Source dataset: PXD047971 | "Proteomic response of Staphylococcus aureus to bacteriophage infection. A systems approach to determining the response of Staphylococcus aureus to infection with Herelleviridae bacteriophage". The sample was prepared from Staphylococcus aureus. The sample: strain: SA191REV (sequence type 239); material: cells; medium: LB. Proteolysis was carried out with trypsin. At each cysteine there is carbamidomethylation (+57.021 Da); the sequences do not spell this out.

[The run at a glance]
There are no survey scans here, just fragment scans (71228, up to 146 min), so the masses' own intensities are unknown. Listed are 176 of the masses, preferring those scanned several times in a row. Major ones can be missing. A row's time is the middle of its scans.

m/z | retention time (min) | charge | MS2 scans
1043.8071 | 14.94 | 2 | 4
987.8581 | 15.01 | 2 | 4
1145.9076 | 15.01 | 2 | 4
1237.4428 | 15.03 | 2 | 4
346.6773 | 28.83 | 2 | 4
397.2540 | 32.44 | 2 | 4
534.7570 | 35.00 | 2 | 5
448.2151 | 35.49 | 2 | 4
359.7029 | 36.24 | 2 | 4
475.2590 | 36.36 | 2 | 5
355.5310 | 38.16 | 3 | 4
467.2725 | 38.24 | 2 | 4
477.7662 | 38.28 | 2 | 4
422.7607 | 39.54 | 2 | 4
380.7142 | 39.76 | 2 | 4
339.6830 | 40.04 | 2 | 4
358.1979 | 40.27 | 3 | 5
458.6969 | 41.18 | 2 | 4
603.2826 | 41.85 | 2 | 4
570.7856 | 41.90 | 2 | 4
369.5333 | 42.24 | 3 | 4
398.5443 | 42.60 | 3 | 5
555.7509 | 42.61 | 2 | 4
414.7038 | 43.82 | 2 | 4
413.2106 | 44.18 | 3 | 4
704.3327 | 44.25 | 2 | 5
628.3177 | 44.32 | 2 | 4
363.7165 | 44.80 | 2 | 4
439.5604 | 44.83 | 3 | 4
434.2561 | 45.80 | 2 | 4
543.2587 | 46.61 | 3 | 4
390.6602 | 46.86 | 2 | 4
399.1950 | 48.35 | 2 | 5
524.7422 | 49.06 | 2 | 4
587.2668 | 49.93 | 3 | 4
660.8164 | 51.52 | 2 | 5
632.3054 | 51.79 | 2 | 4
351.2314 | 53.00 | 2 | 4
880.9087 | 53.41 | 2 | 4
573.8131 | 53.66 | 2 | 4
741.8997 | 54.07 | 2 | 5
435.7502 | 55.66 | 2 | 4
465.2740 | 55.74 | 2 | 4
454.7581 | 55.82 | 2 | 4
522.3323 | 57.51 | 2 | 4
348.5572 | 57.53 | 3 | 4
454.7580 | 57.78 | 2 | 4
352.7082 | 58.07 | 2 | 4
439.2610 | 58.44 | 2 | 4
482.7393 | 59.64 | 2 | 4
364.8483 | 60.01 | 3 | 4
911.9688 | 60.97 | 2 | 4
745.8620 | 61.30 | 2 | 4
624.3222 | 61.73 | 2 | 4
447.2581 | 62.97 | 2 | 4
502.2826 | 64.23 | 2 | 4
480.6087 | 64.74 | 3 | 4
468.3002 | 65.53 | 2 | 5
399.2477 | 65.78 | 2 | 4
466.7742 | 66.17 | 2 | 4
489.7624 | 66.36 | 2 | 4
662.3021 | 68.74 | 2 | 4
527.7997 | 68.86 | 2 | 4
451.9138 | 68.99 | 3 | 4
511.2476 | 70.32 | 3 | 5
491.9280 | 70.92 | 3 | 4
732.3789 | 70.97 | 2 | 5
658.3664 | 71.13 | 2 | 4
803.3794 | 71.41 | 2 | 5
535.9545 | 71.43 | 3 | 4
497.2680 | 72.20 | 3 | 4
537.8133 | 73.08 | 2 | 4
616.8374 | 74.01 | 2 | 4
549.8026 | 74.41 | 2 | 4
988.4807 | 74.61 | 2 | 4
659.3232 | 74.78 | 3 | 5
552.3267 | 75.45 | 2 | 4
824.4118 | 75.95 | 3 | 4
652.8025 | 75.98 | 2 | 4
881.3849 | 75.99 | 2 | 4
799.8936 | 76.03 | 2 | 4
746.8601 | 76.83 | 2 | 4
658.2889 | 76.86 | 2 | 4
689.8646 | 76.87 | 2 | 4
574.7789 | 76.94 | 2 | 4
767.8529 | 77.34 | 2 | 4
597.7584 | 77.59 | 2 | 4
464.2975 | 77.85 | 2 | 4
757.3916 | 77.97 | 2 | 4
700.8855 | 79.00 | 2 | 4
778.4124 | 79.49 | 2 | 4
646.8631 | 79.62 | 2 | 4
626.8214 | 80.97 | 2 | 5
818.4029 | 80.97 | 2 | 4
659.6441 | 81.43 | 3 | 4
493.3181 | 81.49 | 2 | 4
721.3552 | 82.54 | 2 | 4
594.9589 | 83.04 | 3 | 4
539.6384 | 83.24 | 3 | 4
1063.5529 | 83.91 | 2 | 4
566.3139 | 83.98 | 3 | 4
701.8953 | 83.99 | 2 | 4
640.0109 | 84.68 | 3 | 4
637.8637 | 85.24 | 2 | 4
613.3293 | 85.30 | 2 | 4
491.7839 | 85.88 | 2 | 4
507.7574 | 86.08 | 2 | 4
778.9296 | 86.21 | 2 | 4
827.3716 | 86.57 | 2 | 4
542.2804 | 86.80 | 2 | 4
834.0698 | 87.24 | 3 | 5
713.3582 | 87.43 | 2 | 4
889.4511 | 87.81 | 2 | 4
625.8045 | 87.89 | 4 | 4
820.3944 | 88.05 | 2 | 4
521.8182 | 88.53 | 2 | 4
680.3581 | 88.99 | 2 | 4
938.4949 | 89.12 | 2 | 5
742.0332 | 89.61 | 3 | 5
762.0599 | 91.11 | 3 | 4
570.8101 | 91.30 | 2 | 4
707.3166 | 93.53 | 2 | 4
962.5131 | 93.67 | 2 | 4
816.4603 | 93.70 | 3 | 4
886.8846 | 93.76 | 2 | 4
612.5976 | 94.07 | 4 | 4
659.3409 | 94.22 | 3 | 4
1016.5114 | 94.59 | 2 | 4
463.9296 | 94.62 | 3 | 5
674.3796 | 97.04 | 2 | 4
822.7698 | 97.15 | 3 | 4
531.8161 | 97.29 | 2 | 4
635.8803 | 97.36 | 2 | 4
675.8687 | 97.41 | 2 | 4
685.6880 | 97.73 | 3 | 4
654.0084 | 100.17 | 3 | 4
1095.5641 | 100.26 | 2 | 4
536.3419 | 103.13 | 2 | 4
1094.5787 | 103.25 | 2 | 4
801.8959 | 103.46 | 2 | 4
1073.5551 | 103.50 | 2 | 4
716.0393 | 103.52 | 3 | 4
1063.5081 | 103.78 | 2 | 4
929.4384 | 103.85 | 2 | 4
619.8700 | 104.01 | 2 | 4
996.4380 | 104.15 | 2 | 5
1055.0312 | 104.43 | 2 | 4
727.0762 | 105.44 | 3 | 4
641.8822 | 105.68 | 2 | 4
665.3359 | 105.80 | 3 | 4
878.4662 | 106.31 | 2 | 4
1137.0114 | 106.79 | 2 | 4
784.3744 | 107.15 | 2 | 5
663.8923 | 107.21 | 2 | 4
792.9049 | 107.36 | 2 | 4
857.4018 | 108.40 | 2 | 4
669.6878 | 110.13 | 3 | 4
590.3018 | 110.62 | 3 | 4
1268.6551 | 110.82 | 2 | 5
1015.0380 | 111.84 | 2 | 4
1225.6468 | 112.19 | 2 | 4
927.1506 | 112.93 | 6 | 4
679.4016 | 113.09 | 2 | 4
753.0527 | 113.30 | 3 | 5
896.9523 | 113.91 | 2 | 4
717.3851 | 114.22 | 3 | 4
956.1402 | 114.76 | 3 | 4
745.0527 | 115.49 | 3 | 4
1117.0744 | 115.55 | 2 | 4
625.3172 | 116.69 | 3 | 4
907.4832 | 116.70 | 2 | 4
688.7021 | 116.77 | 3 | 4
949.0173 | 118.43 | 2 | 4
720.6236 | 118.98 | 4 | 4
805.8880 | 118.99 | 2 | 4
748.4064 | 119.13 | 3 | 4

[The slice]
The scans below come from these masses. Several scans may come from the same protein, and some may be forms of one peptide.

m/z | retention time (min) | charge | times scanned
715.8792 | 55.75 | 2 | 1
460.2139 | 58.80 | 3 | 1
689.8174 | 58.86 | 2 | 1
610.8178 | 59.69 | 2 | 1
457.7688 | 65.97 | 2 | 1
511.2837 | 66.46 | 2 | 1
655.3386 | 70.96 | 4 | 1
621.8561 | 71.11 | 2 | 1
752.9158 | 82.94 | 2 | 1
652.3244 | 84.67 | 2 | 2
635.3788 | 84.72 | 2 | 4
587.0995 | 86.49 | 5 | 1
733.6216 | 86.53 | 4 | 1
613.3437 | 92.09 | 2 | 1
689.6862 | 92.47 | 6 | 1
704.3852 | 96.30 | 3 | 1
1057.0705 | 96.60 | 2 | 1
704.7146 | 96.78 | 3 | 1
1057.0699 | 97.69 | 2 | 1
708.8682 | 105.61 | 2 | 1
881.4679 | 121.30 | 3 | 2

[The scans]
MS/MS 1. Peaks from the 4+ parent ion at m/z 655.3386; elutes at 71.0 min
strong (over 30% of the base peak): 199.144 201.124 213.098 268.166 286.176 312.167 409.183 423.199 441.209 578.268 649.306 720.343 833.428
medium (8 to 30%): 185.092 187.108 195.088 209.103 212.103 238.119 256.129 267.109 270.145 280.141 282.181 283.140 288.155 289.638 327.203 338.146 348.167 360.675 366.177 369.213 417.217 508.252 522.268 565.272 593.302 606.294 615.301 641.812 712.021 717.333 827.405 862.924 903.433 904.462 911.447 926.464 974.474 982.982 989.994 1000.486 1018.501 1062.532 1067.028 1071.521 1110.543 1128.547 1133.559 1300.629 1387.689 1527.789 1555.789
Candidates, best first: {"VVSLSPANYDRPSVAGTAIAAHEVGH": 0.99}
Source protein: Neutral zinc metallopeptidase family (SAMEA4552975_00438, A0AAN2D5F7)
What each peak is: 185.092 = int. SP, 187.108 = int. VS, 195.088 = y2-H2O, 199.144 = b2, 201.124 = int. SL, 209.103 = int. AH, 212.103 = y4-H2O 2+, 213.098 = y2, 238.119 = int. SPA-H2O, 256.129 = int. SPA, 267.109 = int. HE, 268.166 = b3-H2O, 270.145 = int. SLS-H2O, 280.141 = int. AAH, 283.140 = int. PAN, 286.176 = b3, 288.155 = int. SLS, 289.638 = y5 2+, 312.167 = y3, 327.203 = int. AIAA, 338.146 = int. AHE, 348.167 = int. HEV-H2O, 360.675 = y7 2+, 366.177 = int. HEV, 369.213 = int. LSPA, 409.183 = int. AAHE, 417.217 = y8 2+, 423.199 = y4-H2O, 441.209 = y4, 578.268 = y5, 593.302 = b11-NH3 2+, 649.306 = y6, 717.333 = int. PANYDR, 720.343 = y7, 833.428 = y8, 904.462 = y9, 974.474 = y19-NH3 2+, 982.982 = y19 2+, 1018.501 = y20 2+, 1062.532 = y11, 1067.028 = y21 2+, 1110.543 = y22 2+, 1555.789 = y16-NH3

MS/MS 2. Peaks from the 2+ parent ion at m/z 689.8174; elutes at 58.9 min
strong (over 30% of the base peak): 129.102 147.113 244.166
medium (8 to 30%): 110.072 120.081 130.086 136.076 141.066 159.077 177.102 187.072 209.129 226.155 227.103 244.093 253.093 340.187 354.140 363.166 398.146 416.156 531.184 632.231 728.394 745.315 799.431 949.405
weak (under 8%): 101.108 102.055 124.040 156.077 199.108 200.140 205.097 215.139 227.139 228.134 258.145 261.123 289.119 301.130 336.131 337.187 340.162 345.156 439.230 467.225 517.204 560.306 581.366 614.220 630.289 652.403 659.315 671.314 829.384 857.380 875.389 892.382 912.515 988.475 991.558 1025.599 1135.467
Candidates, best first: {"GEGFLTDHYDPK": 0.99}
Source protein: Neutral zinc metallopeptidase family (SAMEA4552975_00438, A0AAN2D5F7)
What each peak is: 101.108 = imm. K, 102.055 = imm. E, 110.072 = imm. H, 120.081 = imm. F, 129.102 = y1-H2O, 130.086 = y1-NH3, 136.076 = imm. Y, 147.113 = y1, 159.077 = a2, 177.102 = int. GF-CO, 187.072 = b2, 205.097 = int. GF, 215.139 = int. LT, 227.139 = y2-NH3, 244.093 = b3, 244.166 = y2, 253.093 = int. DH, 301.130 = int. HY, 336.131 = int. TDH-H2O, 354.140 = int. TDH, 416.156 = int. DHY, 467.225 = int. LTDH, 517.204 = int. TDHY, 531.184 = int. DHYD, 659.315 = y5, 829.384 = a8, 857.380 = b8, 875.389 = y7, 988.475 = y8, 1135.467 = b10
Apparently also in the isolation window: KPELLAPAGNLEK, 2+, precursor 690.40. Ions: 226.155 = b2, 560.306 = y5, 581.366 = b5, 652.403 = b6, 728.394 = y7, 799.431 = y8, 912.515 = y9, 991.558 = b10, 1025.599 = y10

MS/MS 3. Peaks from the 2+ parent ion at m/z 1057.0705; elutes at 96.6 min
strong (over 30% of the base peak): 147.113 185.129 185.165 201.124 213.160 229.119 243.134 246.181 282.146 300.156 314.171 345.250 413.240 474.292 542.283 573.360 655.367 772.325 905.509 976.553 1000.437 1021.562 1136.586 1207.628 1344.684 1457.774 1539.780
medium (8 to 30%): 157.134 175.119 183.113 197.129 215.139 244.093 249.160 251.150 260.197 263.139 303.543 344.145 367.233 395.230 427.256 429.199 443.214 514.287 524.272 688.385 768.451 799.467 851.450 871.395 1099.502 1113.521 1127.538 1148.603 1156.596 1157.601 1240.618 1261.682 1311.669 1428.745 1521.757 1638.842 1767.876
Candidates, best first: {"EVALEILHAN(deam)GIYDVEVVK via the M+1 peak": 0.90}
Source protein: Neutral zinc metallopeptidase family (SAMEA4552975_00438, A0AAN2D5F7)
What each peak is: 147.113 = y1, 157.134 = int. AL-CO, 185.129 = int. AL, 201.124 = a2, 215.139 = int. LE-CO, 229.119 = b2, 243.134 = int. LE, 244.093 = int. AN(deam)G, 246.181 = y2, 251.150 = int. LH, 282.146 = b3-H2O, 300.156 = b3, 314.171 = int. ALE, 344.145 = int. DVE, 345.250 = y3, 395.230 = b4-H2O, 413.240 = b4, 427.256 = int. ALEI, 443.214 = int. DVEV, 474.292 = y4, 514.287 = a5, 524.272 = b5-H2O, 542.283 = b5, 573.360 = y5, 655.367 = b6, 688.385 = y6, 768.451 = b7, 851.450 = y7, 905.509 = b8, 976.553 = b9, 1021.562 = y9, 1136.586 = y10, 1148.603 = b11, 1207.628 = y11, 1261.682 = b12, 1344.684 = y12, 1457.774 = y13, 1521.757 = b14-H2O, 1539.780 = b14, 1638.842 = b15, 1767.876 = b16

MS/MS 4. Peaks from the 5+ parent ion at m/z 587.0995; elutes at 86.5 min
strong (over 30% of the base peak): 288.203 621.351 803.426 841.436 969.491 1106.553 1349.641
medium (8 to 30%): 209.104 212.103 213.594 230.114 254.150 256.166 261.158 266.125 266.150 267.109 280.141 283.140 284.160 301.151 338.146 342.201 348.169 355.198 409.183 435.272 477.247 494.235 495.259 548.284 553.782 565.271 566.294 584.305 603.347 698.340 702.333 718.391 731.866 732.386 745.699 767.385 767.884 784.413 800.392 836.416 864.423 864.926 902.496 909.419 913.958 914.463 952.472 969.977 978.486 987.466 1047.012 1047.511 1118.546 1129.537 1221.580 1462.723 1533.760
Candidates, best first: {"PSVAGTAIAAHEVGHAIQDHQGYWFLR": 0.99}
Source protein: Neutral zinc metallopeptidase family (SAMEA4552975_00438, A0AAN2D5F7)
What each peak is: 209.104 = int. AH, 212.103 = int. AGT-H2O, 230.114 = int. AGT, 256.166 = a3, 261.158 = int. FL, 266.125 = int. HQ, 266.150 = b3-H2O, 267.109 = int. HE, 280.141 = int. AAH, 284.160 = b3, 288.203 = y2, 301.151 = int. AGTA, 338.146 = int. AHE, 355.198 = b4, 409.183 = int. AAHE, 435.272 = y3, 494.235 = int. IQDH, 495.259 = b6-H2O, 553.782 = y8 2+, 566.294 = b7-H2O, 584.305 = b7, 621.351 = y4, 698.340 = y17 3+, 731.866 = y11 2+, 745.699 = y19 3+, 767.385 = y12 2+, 767.884 = y12 2+ M+1, 784.413 = y5, 841.436 = y6, 864.423 = y14 2+, 864.926 = y14 2+ M+1, 913.958 = y15 2+, 914.463 = y15 2+ M+1, 952.472 = y7-NH3, 969.491 = y7, 978.486 = y16 2+, 1047.012 = y17 2+, 1047.511 = y17 2+ M+1, 1106.553 = y8, 1221.580 = y9, 1349.641 = y10, 1462.723 = y11, 1533.760 = y12

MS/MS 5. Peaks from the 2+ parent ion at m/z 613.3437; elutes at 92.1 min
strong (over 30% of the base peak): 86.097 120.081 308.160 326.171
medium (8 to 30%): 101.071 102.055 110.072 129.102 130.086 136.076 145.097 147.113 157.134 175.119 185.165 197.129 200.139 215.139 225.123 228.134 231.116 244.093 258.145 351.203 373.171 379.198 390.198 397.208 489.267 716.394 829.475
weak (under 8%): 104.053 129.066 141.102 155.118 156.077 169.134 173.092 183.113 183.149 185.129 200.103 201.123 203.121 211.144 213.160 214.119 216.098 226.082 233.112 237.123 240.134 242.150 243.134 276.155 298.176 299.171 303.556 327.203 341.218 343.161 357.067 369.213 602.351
Candidates, best first: {"(pyro)-QITALNIVNEK": 0.99}
Source protein: Neutral zinc metallopeptidase family (SAMEA4552975_00438, A0AAN2D5F7)
What each peak is: 86.097 = imm. L/I, 101.071 = imm. Q, 102.055 = imm. E, 129.102 = y1-H2O, 130.086 = y1-NH3, 145.097 = int. TA-CO, 147.113 = y1, 157.134 = int. AL-CO, 173.092 = int. TA, 185.129 = int. AL, 185.165 = int. IV-CO, 197.129 = a2, 200.139 = int. LN-CO, 213.160 = int. IV, 214.119 = int. VN, 215.139 = int. IT, 216.098 = int. NE-CO, 225.123 = b2, 226.082 = int. NE-H2O, 228.134 = int. LN, 244.093 = int. NE, 258.145 = y2-H2O, 276.155 = y2, 298.176 = a3, 299.171 = int. ALN, 308.160 = b3-H2O, 326.171 = b3, 327.203 = int. NIV, 341.218 = int. LNI, 343.161 = int. VNE, 369.213 = a4, 373.171 = y3-NH3, 379.198 = b4-H2O, 390.198 = y3, 397.208 = b4, 489.267 = y4, 602.351 = y5, 716.394 = y6, 829.475 = y7

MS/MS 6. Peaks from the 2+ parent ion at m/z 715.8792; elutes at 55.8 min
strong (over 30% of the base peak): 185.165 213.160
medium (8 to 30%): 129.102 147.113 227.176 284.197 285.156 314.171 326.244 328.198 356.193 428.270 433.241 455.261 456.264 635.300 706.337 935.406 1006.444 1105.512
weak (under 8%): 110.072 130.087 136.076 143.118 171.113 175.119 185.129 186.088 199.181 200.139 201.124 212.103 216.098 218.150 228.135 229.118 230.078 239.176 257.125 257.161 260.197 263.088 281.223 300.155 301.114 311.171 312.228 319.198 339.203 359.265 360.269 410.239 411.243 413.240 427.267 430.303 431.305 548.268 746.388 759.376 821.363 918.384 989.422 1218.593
Candidates, best first: {"LVIVANDASDNTAK": 0.99}
Source protein: 50S ribosomal protein L7 (rpl7AE, W8U6I2)
What each peak is: 129.102 = y1-H2O, 130.087 = y1-NH3, 143.118 = int. VA-CO, 147.113 = y1, 171.113 = int. VA, 185.165 = a2, 186.088 = int. AN, 200.139 = y2-H2O, 201.124 = y2-NH3, 213.160 = b2, 216.098 = int. NT, 218.150 = y2, 230.078 = int. ND, 284.197 = int. IVA, 285.156 = int. VAN, 301.114 = int. AND, 312.228 = int. VIV, 319.198 = y3, 326.244 = b3, 433.241 = y4, 548.268 = y5, 635.300 = y6, 706.337 = y7, 821.363 = y8, 918.384 = y9-NH3, 935.406 = y9, 989.422 = y10-NH3, 1006.444 = y10, 1105.512 = y11, 1218.593 = y12

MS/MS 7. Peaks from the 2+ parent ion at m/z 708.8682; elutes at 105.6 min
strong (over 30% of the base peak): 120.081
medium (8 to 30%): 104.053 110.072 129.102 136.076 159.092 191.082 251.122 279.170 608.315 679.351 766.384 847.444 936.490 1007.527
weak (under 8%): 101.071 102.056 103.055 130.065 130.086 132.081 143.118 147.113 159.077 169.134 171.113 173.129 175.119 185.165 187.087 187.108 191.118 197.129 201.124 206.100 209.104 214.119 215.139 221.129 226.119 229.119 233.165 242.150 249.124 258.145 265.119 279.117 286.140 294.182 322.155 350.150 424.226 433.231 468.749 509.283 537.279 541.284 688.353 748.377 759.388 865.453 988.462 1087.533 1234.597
Candidates, best first: {"SALQHAASVAAMFL": 0.99}
Source protein: Chaperonin GroEL (groEL, P63766)
What each peak is: 101.071 = imm. Q, 104.053 = imm. M, 110.072 = imm. H, 120.081 = imm. F, 143.118 = int. VA-CO, 159.077 = b2, 171.113 = int. VA, 187.108 = int. SV, 209.104 = int. HA, 242.150 = int. LQ, 251.122 = int. MF-CO, 258.145 = int. ASV, 279.117 = int. MF, 279.170 = y2, 424.226 = b9-H2O 2+, 433.231 = b9 2+, 468.749 = b10 2+, 509.283 = a5, 537.279 = b5, 608.315 = b6, 679.351 = b7, 748.377 = b8-H2O, 766.384 = b8, 847.444 = b9-H2O, 865.453 = b9, 936.490 = b10, 1007.527 = b11

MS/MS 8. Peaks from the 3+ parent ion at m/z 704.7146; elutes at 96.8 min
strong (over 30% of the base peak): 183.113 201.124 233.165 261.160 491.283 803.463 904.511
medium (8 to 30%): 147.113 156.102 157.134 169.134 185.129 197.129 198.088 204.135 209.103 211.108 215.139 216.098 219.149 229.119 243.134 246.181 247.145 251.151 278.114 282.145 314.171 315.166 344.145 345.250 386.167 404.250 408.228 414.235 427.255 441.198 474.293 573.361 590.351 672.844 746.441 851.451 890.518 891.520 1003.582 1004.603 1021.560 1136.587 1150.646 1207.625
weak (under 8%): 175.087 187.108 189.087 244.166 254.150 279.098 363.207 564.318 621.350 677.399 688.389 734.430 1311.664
Candidates, best first: {"EVALEILHAN(deam)GIYDVEVVK": 0.99}
Source protein: Neutral zinc metallopeptidase family (SAMEA4552975_00438, A0AAN2D5F7)
What each peak is: 147.113 = y1, 201.124 = a2, 211.108 = b2-H2O, 229.119 = b2, 246.181 = y2, 282.145 = b3-H2O, 314.171 = int. ALE, 344.145 = int. DVE, 345.250 = y3, 427.255 = int. ALEI, 474.293 = y4, 573.361 = y5, 672.844 = y12 2+, 688.389 = y6, 851.451 = y7, 1021.560 = y9, 1136.587 = y10, 1207.625 = y11

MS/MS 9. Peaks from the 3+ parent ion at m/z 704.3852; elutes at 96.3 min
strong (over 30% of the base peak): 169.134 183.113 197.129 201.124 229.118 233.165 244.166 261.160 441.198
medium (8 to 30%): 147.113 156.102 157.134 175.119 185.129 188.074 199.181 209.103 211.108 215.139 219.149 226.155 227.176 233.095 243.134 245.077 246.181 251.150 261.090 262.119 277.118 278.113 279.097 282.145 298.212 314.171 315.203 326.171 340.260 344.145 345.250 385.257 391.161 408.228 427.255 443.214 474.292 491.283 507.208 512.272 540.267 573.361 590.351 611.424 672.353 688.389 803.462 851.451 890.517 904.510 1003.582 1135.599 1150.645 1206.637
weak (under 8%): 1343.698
Against scan 8, this peptide measures about 0.99 Da lighter. Shared peaks include that scan's b2, y1, y2, y3, y4, y5, y6 and y7. Shifted by that mass, divided by the ion's charge: scan 8's y10 to 1135.599, y11 to 1206.637, y12 2+ to 672.353.
Candidates, best first: {"EVALEILHANGIYDVEVVK": 0.99}
Source protein: Neutral zinc metallopeptidase family (SAMEA4552975_00438, A0AAN2D5F7)
What each peak is: 147.113 = y1, 201.124 = a2, 211.108 = b2-H2O, 229.118 = b2, 246.181 = y2, 282.145 = b3-H2O, 314.171 = int. ALE, 344.145 = int. DVE, 345.250 = y3, 427.255 = int. ALEI, 443.214 = int. DVEV, 474.292 = y4, 507.208 = int. YDVE, 573.361 = y5, 672.353 = y12 2+, 688.389 = y6, 851.451 = y7, 1135.599 = y10, 1206.637 = y11, 1343.698 = y12

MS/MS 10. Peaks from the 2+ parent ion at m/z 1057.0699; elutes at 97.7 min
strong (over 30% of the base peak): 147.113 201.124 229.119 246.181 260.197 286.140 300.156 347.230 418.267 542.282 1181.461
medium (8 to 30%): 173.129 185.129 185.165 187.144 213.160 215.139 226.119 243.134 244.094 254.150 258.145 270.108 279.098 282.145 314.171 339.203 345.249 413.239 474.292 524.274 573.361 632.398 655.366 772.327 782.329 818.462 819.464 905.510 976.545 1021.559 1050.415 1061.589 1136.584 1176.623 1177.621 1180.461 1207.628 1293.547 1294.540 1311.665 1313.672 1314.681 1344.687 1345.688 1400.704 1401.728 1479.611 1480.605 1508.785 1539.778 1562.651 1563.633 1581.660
Candidates, best first: {"EVALEILHAN(deam)GIYDVEVVK via the M+1 peak": 0.90}
Source protein: Neutral zinc metallopeptidase family (SAMEA4552975_00438, A0AAN2D5F7)
What each peak is: 147.113 = y1, 201.124 = a2, 229.119 = b2, 244.094 = int. AN(deam)G, 246.181 = y2, 282.145 = b3-H2O, 286.140 = int. N(deam)GI, 300.156 = b3, 314.171 = int. ALE, 345.249 = y3, 413.239 = b4, 474.292 = y4, 524.274 = b5-H2O, 542.282 = b5, 573.361 = y5, 655.366 = b6, 905.510 = b8, 976.545 = b9, 1021.559 = y9, 1136.584 = y10, 1207.628 = y11, 1344.687 = y12, 1345.688 = y12 M+1, 1539.778 = b14

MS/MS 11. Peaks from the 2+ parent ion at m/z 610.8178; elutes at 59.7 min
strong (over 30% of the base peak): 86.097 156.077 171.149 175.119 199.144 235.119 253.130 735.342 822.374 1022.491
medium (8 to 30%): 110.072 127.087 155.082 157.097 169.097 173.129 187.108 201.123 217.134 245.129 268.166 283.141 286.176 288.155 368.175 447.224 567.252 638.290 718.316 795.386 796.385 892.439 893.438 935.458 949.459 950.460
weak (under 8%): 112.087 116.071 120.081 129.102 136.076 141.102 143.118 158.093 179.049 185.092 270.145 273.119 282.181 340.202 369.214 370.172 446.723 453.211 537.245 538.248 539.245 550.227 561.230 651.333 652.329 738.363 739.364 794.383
Against scan 1, the neutral mass is about 1397.70 Da lighter. The peaks in common include scan 1's b2 and b3. Shifted by that mass, divided by the ion's charge: scan 1's y21 2+ to 368.175 (y6 2+ here).
Candidates, best first: {"VVSLSPANYDR": 0.99}
Source protein: Neutral zinc metallopeptidase family (SAMEA4552975_00438, A0AAN2D5F7)
What each peak is: 86.097 = imm. L/I, 112.087 = imm. R-NH3, 136.076 = imm. Y, 141.102 = int. PA-CO, 157.097 = int. SP-CO, 158.093 = y1-NH3, 169.097 = int. PA, 171.149 = a2, 173.129 = int. SL-CO, 175.119 = y1, 185.092 = int. SP, 187.108 = int. VS, 199.144 = b2, 201.123 = int. SL, 268.166 = b3-H2O, 270.145 = int. SLS-H2O, 273.119 = y2-NH3, 283.141 = int. PAN, 286.176 = b3, 288.155 = int. SLS, 368.175 = y6 2+, 369.214 = int. LSPA, 370.172 = int. SPAN, 453.211 = y3, 550.227 = y4-NH3, 561.230 = int. PANYD, 567.252 = y4, 638.290 = y5, 718.316 = y6-NH3, 735.342 = y6, 822.374 = y7, 935.458 = y8, 1022.491 = y9

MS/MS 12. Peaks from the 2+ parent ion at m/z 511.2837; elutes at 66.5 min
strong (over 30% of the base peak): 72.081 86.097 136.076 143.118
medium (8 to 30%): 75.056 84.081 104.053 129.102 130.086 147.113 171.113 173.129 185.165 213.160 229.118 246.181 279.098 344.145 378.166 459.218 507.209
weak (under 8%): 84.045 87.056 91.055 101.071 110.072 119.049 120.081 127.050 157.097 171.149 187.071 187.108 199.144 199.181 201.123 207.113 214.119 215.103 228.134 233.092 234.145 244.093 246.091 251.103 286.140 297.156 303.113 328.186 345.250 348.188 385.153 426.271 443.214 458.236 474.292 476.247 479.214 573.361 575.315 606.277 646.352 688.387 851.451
Relative to scan 9, this peptide measures about 1089.58 Da lighter. The peaks in common include that scan's y1, y2, y3, y4, y5, y6 and y7.
Candidates, best first: {"GIYDVEVVK": 0.95}
Source protein: Neutral zinc metallopeptidase family (SAMEA4552975_00438, A0AAN2D5F7)
What each peak is: 72.081 = imm. V, 84.045 = imm. E-H2O, 84.081 = imm. K-NH3, 86.097 = imm. L/I, 129.102 = y1-H2O, 130.086 = y1-NH3, 136.076 = imm. Y, 143.118 = a2, 147.113 = y1, 171.113 = b2, 171.149 = int. VV-CO, 187.108 = int. DV-CO, 199.144 = int. VV, 201.123 = int. VE-CO, 215.103 = int. DV, 229.118 = int. VE, 246.181 = y2, 251.103 = int. YD-CO, 279.098 = int. YD, 328.186 = int. VEV, 344.145 = int. DVE, 345.250 = y3, 378.166 = int. YDV, 443.214 = int. DVEV, 474.292 = y4, 507.209 = int. YDVE, 573.361 = y5, 688.387 = y6, 851.451 = y7

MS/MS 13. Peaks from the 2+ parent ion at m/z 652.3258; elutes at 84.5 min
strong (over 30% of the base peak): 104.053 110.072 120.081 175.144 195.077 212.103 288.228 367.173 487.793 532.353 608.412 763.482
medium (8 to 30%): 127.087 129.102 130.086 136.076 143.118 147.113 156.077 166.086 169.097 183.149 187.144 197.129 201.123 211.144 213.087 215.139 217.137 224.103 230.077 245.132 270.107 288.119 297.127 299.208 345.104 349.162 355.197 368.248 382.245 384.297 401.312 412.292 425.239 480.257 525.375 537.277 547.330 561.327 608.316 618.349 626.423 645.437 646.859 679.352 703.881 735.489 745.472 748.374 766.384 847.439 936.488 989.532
Against scan 7, this peptide measures about 113.08 Da lighter. Shared peaks include scan 7's b5, b6, b7, b8 and b10. Moved by the same mass: scan 7's y2 to 166.086 (y1 here).
Candidates, best first: {"SALQHAASVAAMF": 0.90}
Source protein: Chaperonin GroEL (groEL, P63766)
What each peak is: 104.053 = imm. M, 110.072 = imm. H, 120.081 = imm. F, 166.086 = y1, 297.127 = y2, 367.173 = int. HAAS, 537.277 = b5, 608.316 = b6, 679.352 = b7, 748.374 = b8-H2O, 766.384 = b8, 847.439 = b9-H2O, 936.488 = b10

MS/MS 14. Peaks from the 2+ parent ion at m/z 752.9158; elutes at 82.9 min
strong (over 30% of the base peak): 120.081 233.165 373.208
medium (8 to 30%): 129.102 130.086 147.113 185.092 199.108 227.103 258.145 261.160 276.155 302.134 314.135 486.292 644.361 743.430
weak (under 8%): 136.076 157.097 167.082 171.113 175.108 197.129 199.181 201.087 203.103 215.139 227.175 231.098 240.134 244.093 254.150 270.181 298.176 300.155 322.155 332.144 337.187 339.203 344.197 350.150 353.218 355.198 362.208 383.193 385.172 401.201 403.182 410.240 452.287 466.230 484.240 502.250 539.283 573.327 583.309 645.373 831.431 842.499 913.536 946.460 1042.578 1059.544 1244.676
Candidates, best first: {"FLTTEAVVASIPEK": 0.99}
Source protein: Chaperonin GroEL (groEL, P63766)
What each peak is: 120.081 = imm. F, 129.102 = y1-H2O, 130.086 = y1-NH3, 147.113 = y1, 171.113 = int. AV, 175.108 = int. TT-CO, 185.092 = int. TT-H2O, 197.129 = int. LT-H2O, 199.108 = int. PE-CO, 201.087 = int. EA, 203.103 = int. TT, 215.139 = int. LT, 227.103 = int. PE, 231.098 = int. TE, 233.165 = a2, 258.145 = y2-H2O, 261.160 = b2, 270.181 = int. AVV, 276.155 = y2, 298.176 = int. SIP, 300.155 = int. EAV, 302.134 = int. TEA, 314.135 = int. TTE-H2O, 332.144 = int. TTE, 344.197 = b3-H2O, 355.198 = y3-H2O, 362.208 = b3, 373.208 = y3, 401.201 = int. TEAV, 403.182 = int. TTEA, 486.292 = y4, 573.327 = y5, 644.361 = y6, 743.430 = y7, 842.499 = y8, 913.536 = y9, 1042.578 = y10, 1244.676 = y12

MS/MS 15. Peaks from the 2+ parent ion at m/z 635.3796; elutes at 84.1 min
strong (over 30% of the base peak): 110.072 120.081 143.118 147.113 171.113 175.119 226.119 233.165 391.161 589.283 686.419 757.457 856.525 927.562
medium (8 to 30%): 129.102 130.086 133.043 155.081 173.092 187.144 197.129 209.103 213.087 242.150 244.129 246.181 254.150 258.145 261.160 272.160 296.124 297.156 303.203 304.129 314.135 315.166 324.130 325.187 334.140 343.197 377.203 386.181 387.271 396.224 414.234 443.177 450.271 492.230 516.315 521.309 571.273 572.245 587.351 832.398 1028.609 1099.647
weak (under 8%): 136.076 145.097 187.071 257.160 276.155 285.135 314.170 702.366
Candidates, best first: {"VAATAVAVAELVR": 0.99}
Source protein: Neutral zinc metallopeptidase family (SAMEA4552975_00438, A0AAN2D5F7)
What each peak is: 143.118 = a2, 171.113 = b2, 175.119 = y1, 226.119 = int. AAT-H2O, 242.150 = b3, 244.129 = int. AAT, 254.150 = int. TAV-H2O, 257.160 = y2-NH3, 272.160 = int. TAV, 314.170 = int. AEL, 315.166 = int. AATA, 325.187 = b4-H2O, 343.197 = b4, 387.271 = y3, 396.224 = b5-H2O, 414.234 = b5, 516.315 = y4, 587.351 = y5, 686.419 = y6, 757.457 = y7, 856.525 = y8, 927.562 = y9, 1028.609 = y10, 1099.647 = y11

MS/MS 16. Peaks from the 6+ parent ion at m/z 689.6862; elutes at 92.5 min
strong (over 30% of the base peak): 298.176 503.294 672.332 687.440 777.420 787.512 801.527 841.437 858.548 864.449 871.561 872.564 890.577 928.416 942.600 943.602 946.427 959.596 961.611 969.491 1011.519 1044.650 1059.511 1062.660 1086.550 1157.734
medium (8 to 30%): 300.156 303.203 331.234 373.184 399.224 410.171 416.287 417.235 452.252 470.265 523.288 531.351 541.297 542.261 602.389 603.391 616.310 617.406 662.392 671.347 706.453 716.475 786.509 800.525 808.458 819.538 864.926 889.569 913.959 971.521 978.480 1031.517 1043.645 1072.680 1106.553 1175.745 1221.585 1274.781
Compared with scan 4, the neutral mass is about 1201.61 Da heavier. Recurring here: scan 4's y6, y7, y8, y9, y15 2+ and y16 2+.
Candidates, best first: {"VVSLSPANYDRPSVAGTAIAAHEVGHAIQDHQGYWFLR": 0.60}
Source protein: Neutral zinc metallopeptidase family (SAMEA4552975_00438, A0AAN2D5F7), if the peptide is right
What each peak is: 841.437 = y6, 913.959 = y15 2+, 969.491 = y7, 978.480 = y16 2+, 1106.553 = y8, 1221.585 = y9
Apparently also in the isolation window: TIYHTGDTGLFSDMSLIAK, 3+, precursor 690.68. Ions: 331.234 = y3, 531.351 = y5, 616.310 = b5, 662.392 = y6, 777.420 = y7, 864.449 = y8, 946.427 = b9, 1011.519 = y9, 1059.511 = b10

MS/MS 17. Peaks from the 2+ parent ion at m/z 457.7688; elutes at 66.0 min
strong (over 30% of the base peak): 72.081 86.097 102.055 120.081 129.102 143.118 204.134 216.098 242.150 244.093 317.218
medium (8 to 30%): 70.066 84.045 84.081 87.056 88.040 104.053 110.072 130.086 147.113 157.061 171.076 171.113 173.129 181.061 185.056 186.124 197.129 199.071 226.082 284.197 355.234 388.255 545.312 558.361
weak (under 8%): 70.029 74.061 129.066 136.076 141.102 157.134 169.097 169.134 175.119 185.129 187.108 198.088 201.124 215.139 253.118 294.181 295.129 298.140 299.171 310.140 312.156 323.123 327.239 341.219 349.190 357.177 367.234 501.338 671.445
Candidates, best first: {"NELGIALGK": 0.99}
Source protein: 50S ribosomal protein L7 (rpl7AE, W8U6I2)
What each peak is: 84.045 = imm. E-H2O, 84.081 = imm. K-NH3, 86.097 = imm. L/I, 87.056 = a1, 102.055 = imm. E, 129.102 = y1-H2O, 130.086 = y1-NH3, 147.113 = y1, 186.124 = y2-H2O, 187.108 = y2-NH3, 204.134 = y2, 216.098 = a2, 226.082 = b2-H2O, 242.150 = int. GIA, 244.093 = b2, 284.197 = int. LGI, 317.218 = y3, 355.234 = int. LGIA, 357.177 = b3, 388.255 = y4, 501.338 = y5, 558.361 = y6, 671.445 = y7

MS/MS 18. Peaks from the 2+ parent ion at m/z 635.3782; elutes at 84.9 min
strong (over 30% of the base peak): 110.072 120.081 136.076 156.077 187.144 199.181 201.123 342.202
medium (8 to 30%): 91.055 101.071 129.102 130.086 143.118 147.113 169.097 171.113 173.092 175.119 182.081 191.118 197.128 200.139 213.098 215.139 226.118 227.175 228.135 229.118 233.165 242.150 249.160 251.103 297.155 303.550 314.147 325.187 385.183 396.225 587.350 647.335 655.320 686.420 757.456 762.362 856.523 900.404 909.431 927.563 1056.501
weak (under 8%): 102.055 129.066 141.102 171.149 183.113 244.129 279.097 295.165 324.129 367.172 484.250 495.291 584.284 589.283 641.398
Same precursor as scan 15. Recurring here: that scan's b2, b3, y1, y5, y6, y7, y8 and y9.
Candidates, best first: {"VAATAVAVAELVR": 0.99}
Source protein: Neutral zinc metallopeptidase family (SAMEA4552975_00438, A0AAN2D5F7)
What each peak is: 102.055 = imm. E, 143.118 = a2, 171.113 = b2, 175.119 = y1, 242.150 = b3, 325.187 = b4-H2O, 396.225 = b5-H2O, 495.291 = b6-H2O, 587.350 = y5, 686.420 = y6, 757.456 = y7, 856.523 = y8, 927.563 = y9

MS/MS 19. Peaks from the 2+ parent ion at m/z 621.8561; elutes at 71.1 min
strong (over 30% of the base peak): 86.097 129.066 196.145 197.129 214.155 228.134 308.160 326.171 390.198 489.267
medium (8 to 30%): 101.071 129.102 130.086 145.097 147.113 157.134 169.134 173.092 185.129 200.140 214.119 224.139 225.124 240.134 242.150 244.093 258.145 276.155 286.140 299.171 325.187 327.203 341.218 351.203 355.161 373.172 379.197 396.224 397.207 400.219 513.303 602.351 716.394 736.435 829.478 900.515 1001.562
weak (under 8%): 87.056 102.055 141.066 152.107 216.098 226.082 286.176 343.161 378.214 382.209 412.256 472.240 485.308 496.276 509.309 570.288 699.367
Relative to scan 5, this peptide measures about 17.02 Da heavier. Recurring here: scan 5's y1, y2, y3, y4, y5, y6 and y7. Shifted by that mass: that scan's b2 to 242.150.
Candidates, best first: {"QITALNIVNEK": 0.99}
Source protein: Neutral zinc metallopeptidase family (SAMEA4552975_00438, A0AAN2D5F7)
What each peak is: 86.097 = imm. L/I, 87.056 = imm. N, 101.071 = a1, 102.055 = imm. E, 129.102 = y1-H2O, 130.086 = y1-NH3, 145.097 = int. TA-CO, 147.113 = y1, 157.134 = int. AL-CO, 173.092 = int. TA, 185.129 = int. AL, 200.140 = int. LN-CO, 214.119 = int. VN, 214.155 = a2, 216.098 = int. NE-CO, 224.139 = b2-H2O, 225.124 = b2-NH3, 226.082 = int. NE-H2O, 228.134 = int. LN, 242.150 = b2, 244.093 = int. NE, 258.145 = y2-H2O, 276.155 = y2, 286.176 = int. ITA, 299.171 = int. ALN, 325.187 = b3-H2O, 326.171 = b3-NH3, 327.203 = int. NIV, 341.218 = int. LNI, 343.161 = int. VNE, 373.172 = y3-NH3, 390.198 = y3, 396.224 = b4-H2O, 397.207 = b4-NH3, 400.219 = int. TALN, 412.256 = int. ALNI, 472.240 = y4-NH3, 489.267 = y4, 509.309 = b5-H2O, 602.351 = y5, 699.367 = y6-NH3, 716.394 = y6, 736.435 = b7-H2O, 829.478 = y7, 900.515 = y8, 1001.562 = y9

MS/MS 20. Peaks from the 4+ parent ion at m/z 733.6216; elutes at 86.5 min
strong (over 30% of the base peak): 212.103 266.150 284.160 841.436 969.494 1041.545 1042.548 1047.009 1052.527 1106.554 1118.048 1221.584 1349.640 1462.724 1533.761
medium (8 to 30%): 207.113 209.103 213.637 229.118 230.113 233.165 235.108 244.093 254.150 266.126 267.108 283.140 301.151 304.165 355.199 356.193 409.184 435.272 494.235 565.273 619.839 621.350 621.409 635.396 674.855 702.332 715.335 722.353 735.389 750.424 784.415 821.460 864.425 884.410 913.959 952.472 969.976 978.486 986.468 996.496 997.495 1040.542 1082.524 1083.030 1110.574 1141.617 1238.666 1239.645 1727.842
The same neutral mass as scan 4, at another charge and at about the same time. The peaks in common include that scan's y9, y10, y11, y12, y14 2+, y15 2+, y16 2+ and y17 2+.
Candidates, best first: {"PSVAGTAIAAHEVGHAIQDHQGYWFLR": 0.99}
Source protein: Neutral zinc metallopeptidase family (SAMEA4552975_00438, A0AAN2D5F7)
What each peak is: 209.103 = int. AH, 212.103 = int. AGT-H2O, 229.118 = int. EV, 230.113 = int. AGT, 244.093 = int. QD, 266.126 = int. HQ, 266.150 = b3-H2O, 267.108 = int. HE, 284.160 = b3, 301.151 = int. AGTA, 355.199 = b4, 409.184 = int. AAHE, 435.272 = y3, 494.235 = int. IQDH, 621.350 = y4, 784.415 = y5, 821.460 = b10-H2O, 841.436 = y6, 864.425 = y14 2+, 913.959 = y15 2+, 952.472 = y7-NH3, 969.494 = y7, 969.976 = y16-NH3 2+, 978.486 = y16 2+, 1047.009 = y17 2+, 1082.524 = y18 2+, 1083.030 = y18 2+ M+1, 1106.554 = y8, 1118.048 = y19 2+, 1221.584 = y9, 1349.640 = y10, 1462.724 = y11, 1533.761 = y12, 1727.842 = y14

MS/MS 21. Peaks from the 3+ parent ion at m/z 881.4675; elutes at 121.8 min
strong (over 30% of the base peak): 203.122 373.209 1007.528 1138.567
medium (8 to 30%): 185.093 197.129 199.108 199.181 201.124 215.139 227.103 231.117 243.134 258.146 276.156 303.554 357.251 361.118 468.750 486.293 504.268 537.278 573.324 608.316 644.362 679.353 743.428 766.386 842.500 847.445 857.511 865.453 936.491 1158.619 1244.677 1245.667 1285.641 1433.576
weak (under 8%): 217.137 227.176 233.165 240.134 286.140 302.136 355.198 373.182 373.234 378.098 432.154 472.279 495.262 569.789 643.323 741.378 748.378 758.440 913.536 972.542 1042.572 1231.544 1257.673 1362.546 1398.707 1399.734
Compared with scan 14, this peptide measures about 1137.56 Da heavier. Shared peaks include scan 14's y4, y5, y6, y7, y8, y9, y10 and y12.
Candidates, best first: {"SALQHAASVAAMFLTTEAVVASIPEK": 0.99}
Source protein: Chaperonin GroEL (groEL, P63766)
What each peak is: 197.129 = int. LT-H2O, 199.108 = int. PE-CO, 201.124 = int. SI, 215.139 = int. LT, 227.103 = int. PE, 258.146 = y2-H2O, 276.156 = y2, 302.136 = int. TEA, 355.198 = y3-H2O, 373.209 = y3, 468.750 = b10 2+, 486.293 = y4, 495.262 = b11-H2O 2+, 504.268 = b11 2+, 537.278 = b5, 569.789 = b12 2+, 573.324 = y5, 608.316 = b6, 643.323 = b13 2+, 644.362 = y6, 679.353 = b7, 741.378 = b15-H2O 2+, 743.428 = y7, 748.378 = b8-H2O, 766.386 = b8, 842.500 = y8, 847.445 = b9-H2O, 865.453 = b9, 913.536 = y9, 936.491 = b10, 1007.528 = b11, 1042.572 = y10, 1138.567 = b12, 1244.677 = y12, 1285.641 = b13
Apparently also in the isolation window: M(ox)DDEVWDVLEEVIR, 2+, precursor 882.41. Ions: 378.098 = b3, 758.440 = y6, 857.511 = y7, 972.542 = y8, 1158.619 = y9

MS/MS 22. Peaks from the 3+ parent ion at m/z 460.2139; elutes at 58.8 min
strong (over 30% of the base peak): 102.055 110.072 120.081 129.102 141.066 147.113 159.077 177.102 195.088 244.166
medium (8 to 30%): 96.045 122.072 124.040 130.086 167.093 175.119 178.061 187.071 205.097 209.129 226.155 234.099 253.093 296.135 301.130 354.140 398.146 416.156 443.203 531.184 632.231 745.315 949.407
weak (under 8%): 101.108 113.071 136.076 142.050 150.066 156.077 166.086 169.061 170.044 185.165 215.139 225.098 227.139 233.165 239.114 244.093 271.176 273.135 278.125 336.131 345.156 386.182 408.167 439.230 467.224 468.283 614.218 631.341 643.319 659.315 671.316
The same neutral mass as scan 2, in a different charge state and at about the same time. Recurring here: that scan's b2, b3, y1, y2 and y5.
Candidates, best first: {"GEGFLTDHYDPK": 0.90}
Source protein: Neutral zinc metallopeptidase family (SAMEA4552975_00438, A0AAN2D5F7)
What each peak is: 101.108 = imm. K, 102.055 = imm. E, 110.072 = imm. H, 120.081 = imm. F, 129.102 = y1-H2O, 130.086 = y1-NH3, 136.076 = imm. Y, 147.113 = y1, 159.077 = a2, 169.061 = b2-H2O, 187.071 = b2, 226.155 = y2-H2O, 227.139 = y2-NH3, 244.093 = b3, 244.166 = y2, 336.131 = int. TDH-H2O, 354.140 = int. TDH, 416.156 = int. DHY, 467.224 = int. LTDH, 531.184 = int. DHYD, 659.315 = y5

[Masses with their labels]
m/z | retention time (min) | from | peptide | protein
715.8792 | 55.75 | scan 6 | LVIVANDASDNTAK | rpl7AE
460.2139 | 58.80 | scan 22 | GEGFLTDHYDPK | Neutral zinc metallopeptidase family (A0AAN2D5F7)
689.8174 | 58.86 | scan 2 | GEGFLTDHYDPK | Neutral zinc metallopeptidase family (A0AAN2D5F7)
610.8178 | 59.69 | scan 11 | VVSLSPANYDR | Neutral zinc metallopeptidase family (A0AAN2D5F7)
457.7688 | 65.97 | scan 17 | NELGIALGK | rpl7AE
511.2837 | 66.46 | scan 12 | GIYDVEVVK | Neutral zinc metallopeptidase family (A0AAN2D5F7)
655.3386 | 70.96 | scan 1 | VVSLSPANYDRPSVAGTAIAAHEVGH | Neutral zinc metallopeptidase family (A0AAN2D5F7)
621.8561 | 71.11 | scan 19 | QITALNIVNEK | Neutral zinc metallopeptidase family (A0AAN2D5F7)
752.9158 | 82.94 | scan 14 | FLTTEAVVASIPEK | groEL
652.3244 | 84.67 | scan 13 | SALQHAASVAAMF | groEL
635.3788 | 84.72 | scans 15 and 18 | VAATAVAVAELVR | Neutral zinc metallopeptidase family (A0AAN2D5F7)
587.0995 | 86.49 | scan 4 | PSVAGTAIAAHEVGHAIQDHQGYWFLR | Neutral zinc metallopeptidase family (A0AAN2D5F7)
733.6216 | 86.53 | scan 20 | PSVAGTAIAAHEVGHAIQDHQGYWFLR | Neutral zinc metallopeptidase family (A0AAN2D5F7)
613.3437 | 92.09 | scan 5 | (pyro)-QITALNIVNEK | Neutral zinc metallopeptidase family (A0AAN2D5F7)
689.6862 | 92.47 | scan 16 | VVSLSPANYDRPSVAGTAIAAHEVGHAIQDHQGYWFLR (uncertain) | Neutral zinc metallopeptidase family (A0AAN2D5F7), if the peptide is right
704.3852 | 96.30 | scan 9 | EVALEILHANGIYDVEVVK | Neutral zinc metallopeptidase family (A0AAN2D5F7)
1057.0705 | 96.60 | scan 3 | EVALEILHAN(deam)GIYDVEVVK via the M+1 peak | Neutral zinc metallopeptidase family (A0AAN2D5F7)
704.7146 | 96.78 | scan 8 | EVALEILHAN(deam)GIYDVEVVK | Neutral zinc metallopeptidase family (A0AAN2D5F7)
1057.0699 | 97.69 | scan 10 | EVALEILHAN(deam)GIYDVEVVK via the M+1 peak | Neutral zinc metallopeptidase family (A0AAN2D5F7)
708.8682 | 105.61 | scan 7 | SALQHAASVAAMFL | groEL
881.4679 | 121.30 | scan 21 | SALQHAASVAAMFLTTEAVVASIPEK | groEL

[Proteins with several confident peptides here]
- Scans 1, 2, 3, 4, 5, 8, 9, 10, 11, 12, 15, 18, 19, 20 and 22: 8 peptides of Neutral zinc metallopeptidase family (SAMEA4552975_00438, A0AAN2D5F7). These scans cover residues 45-75, 78-115, 184-194 and 211-223 of its 232 residues. Scan 16 may belong here too.
- Scans 6 and 17: 2 peptides of 50S ribosomal protein L7 (rpl7AE, W8U6I2). These scans cover residues 37-50 and 70-78 of its 105 residues.
- Scans 7, 13, 14 and 21: 4 peptides of Chaperonin GroEL (groEL, P63766). These scans cover residues 499-524 of its 538 residues.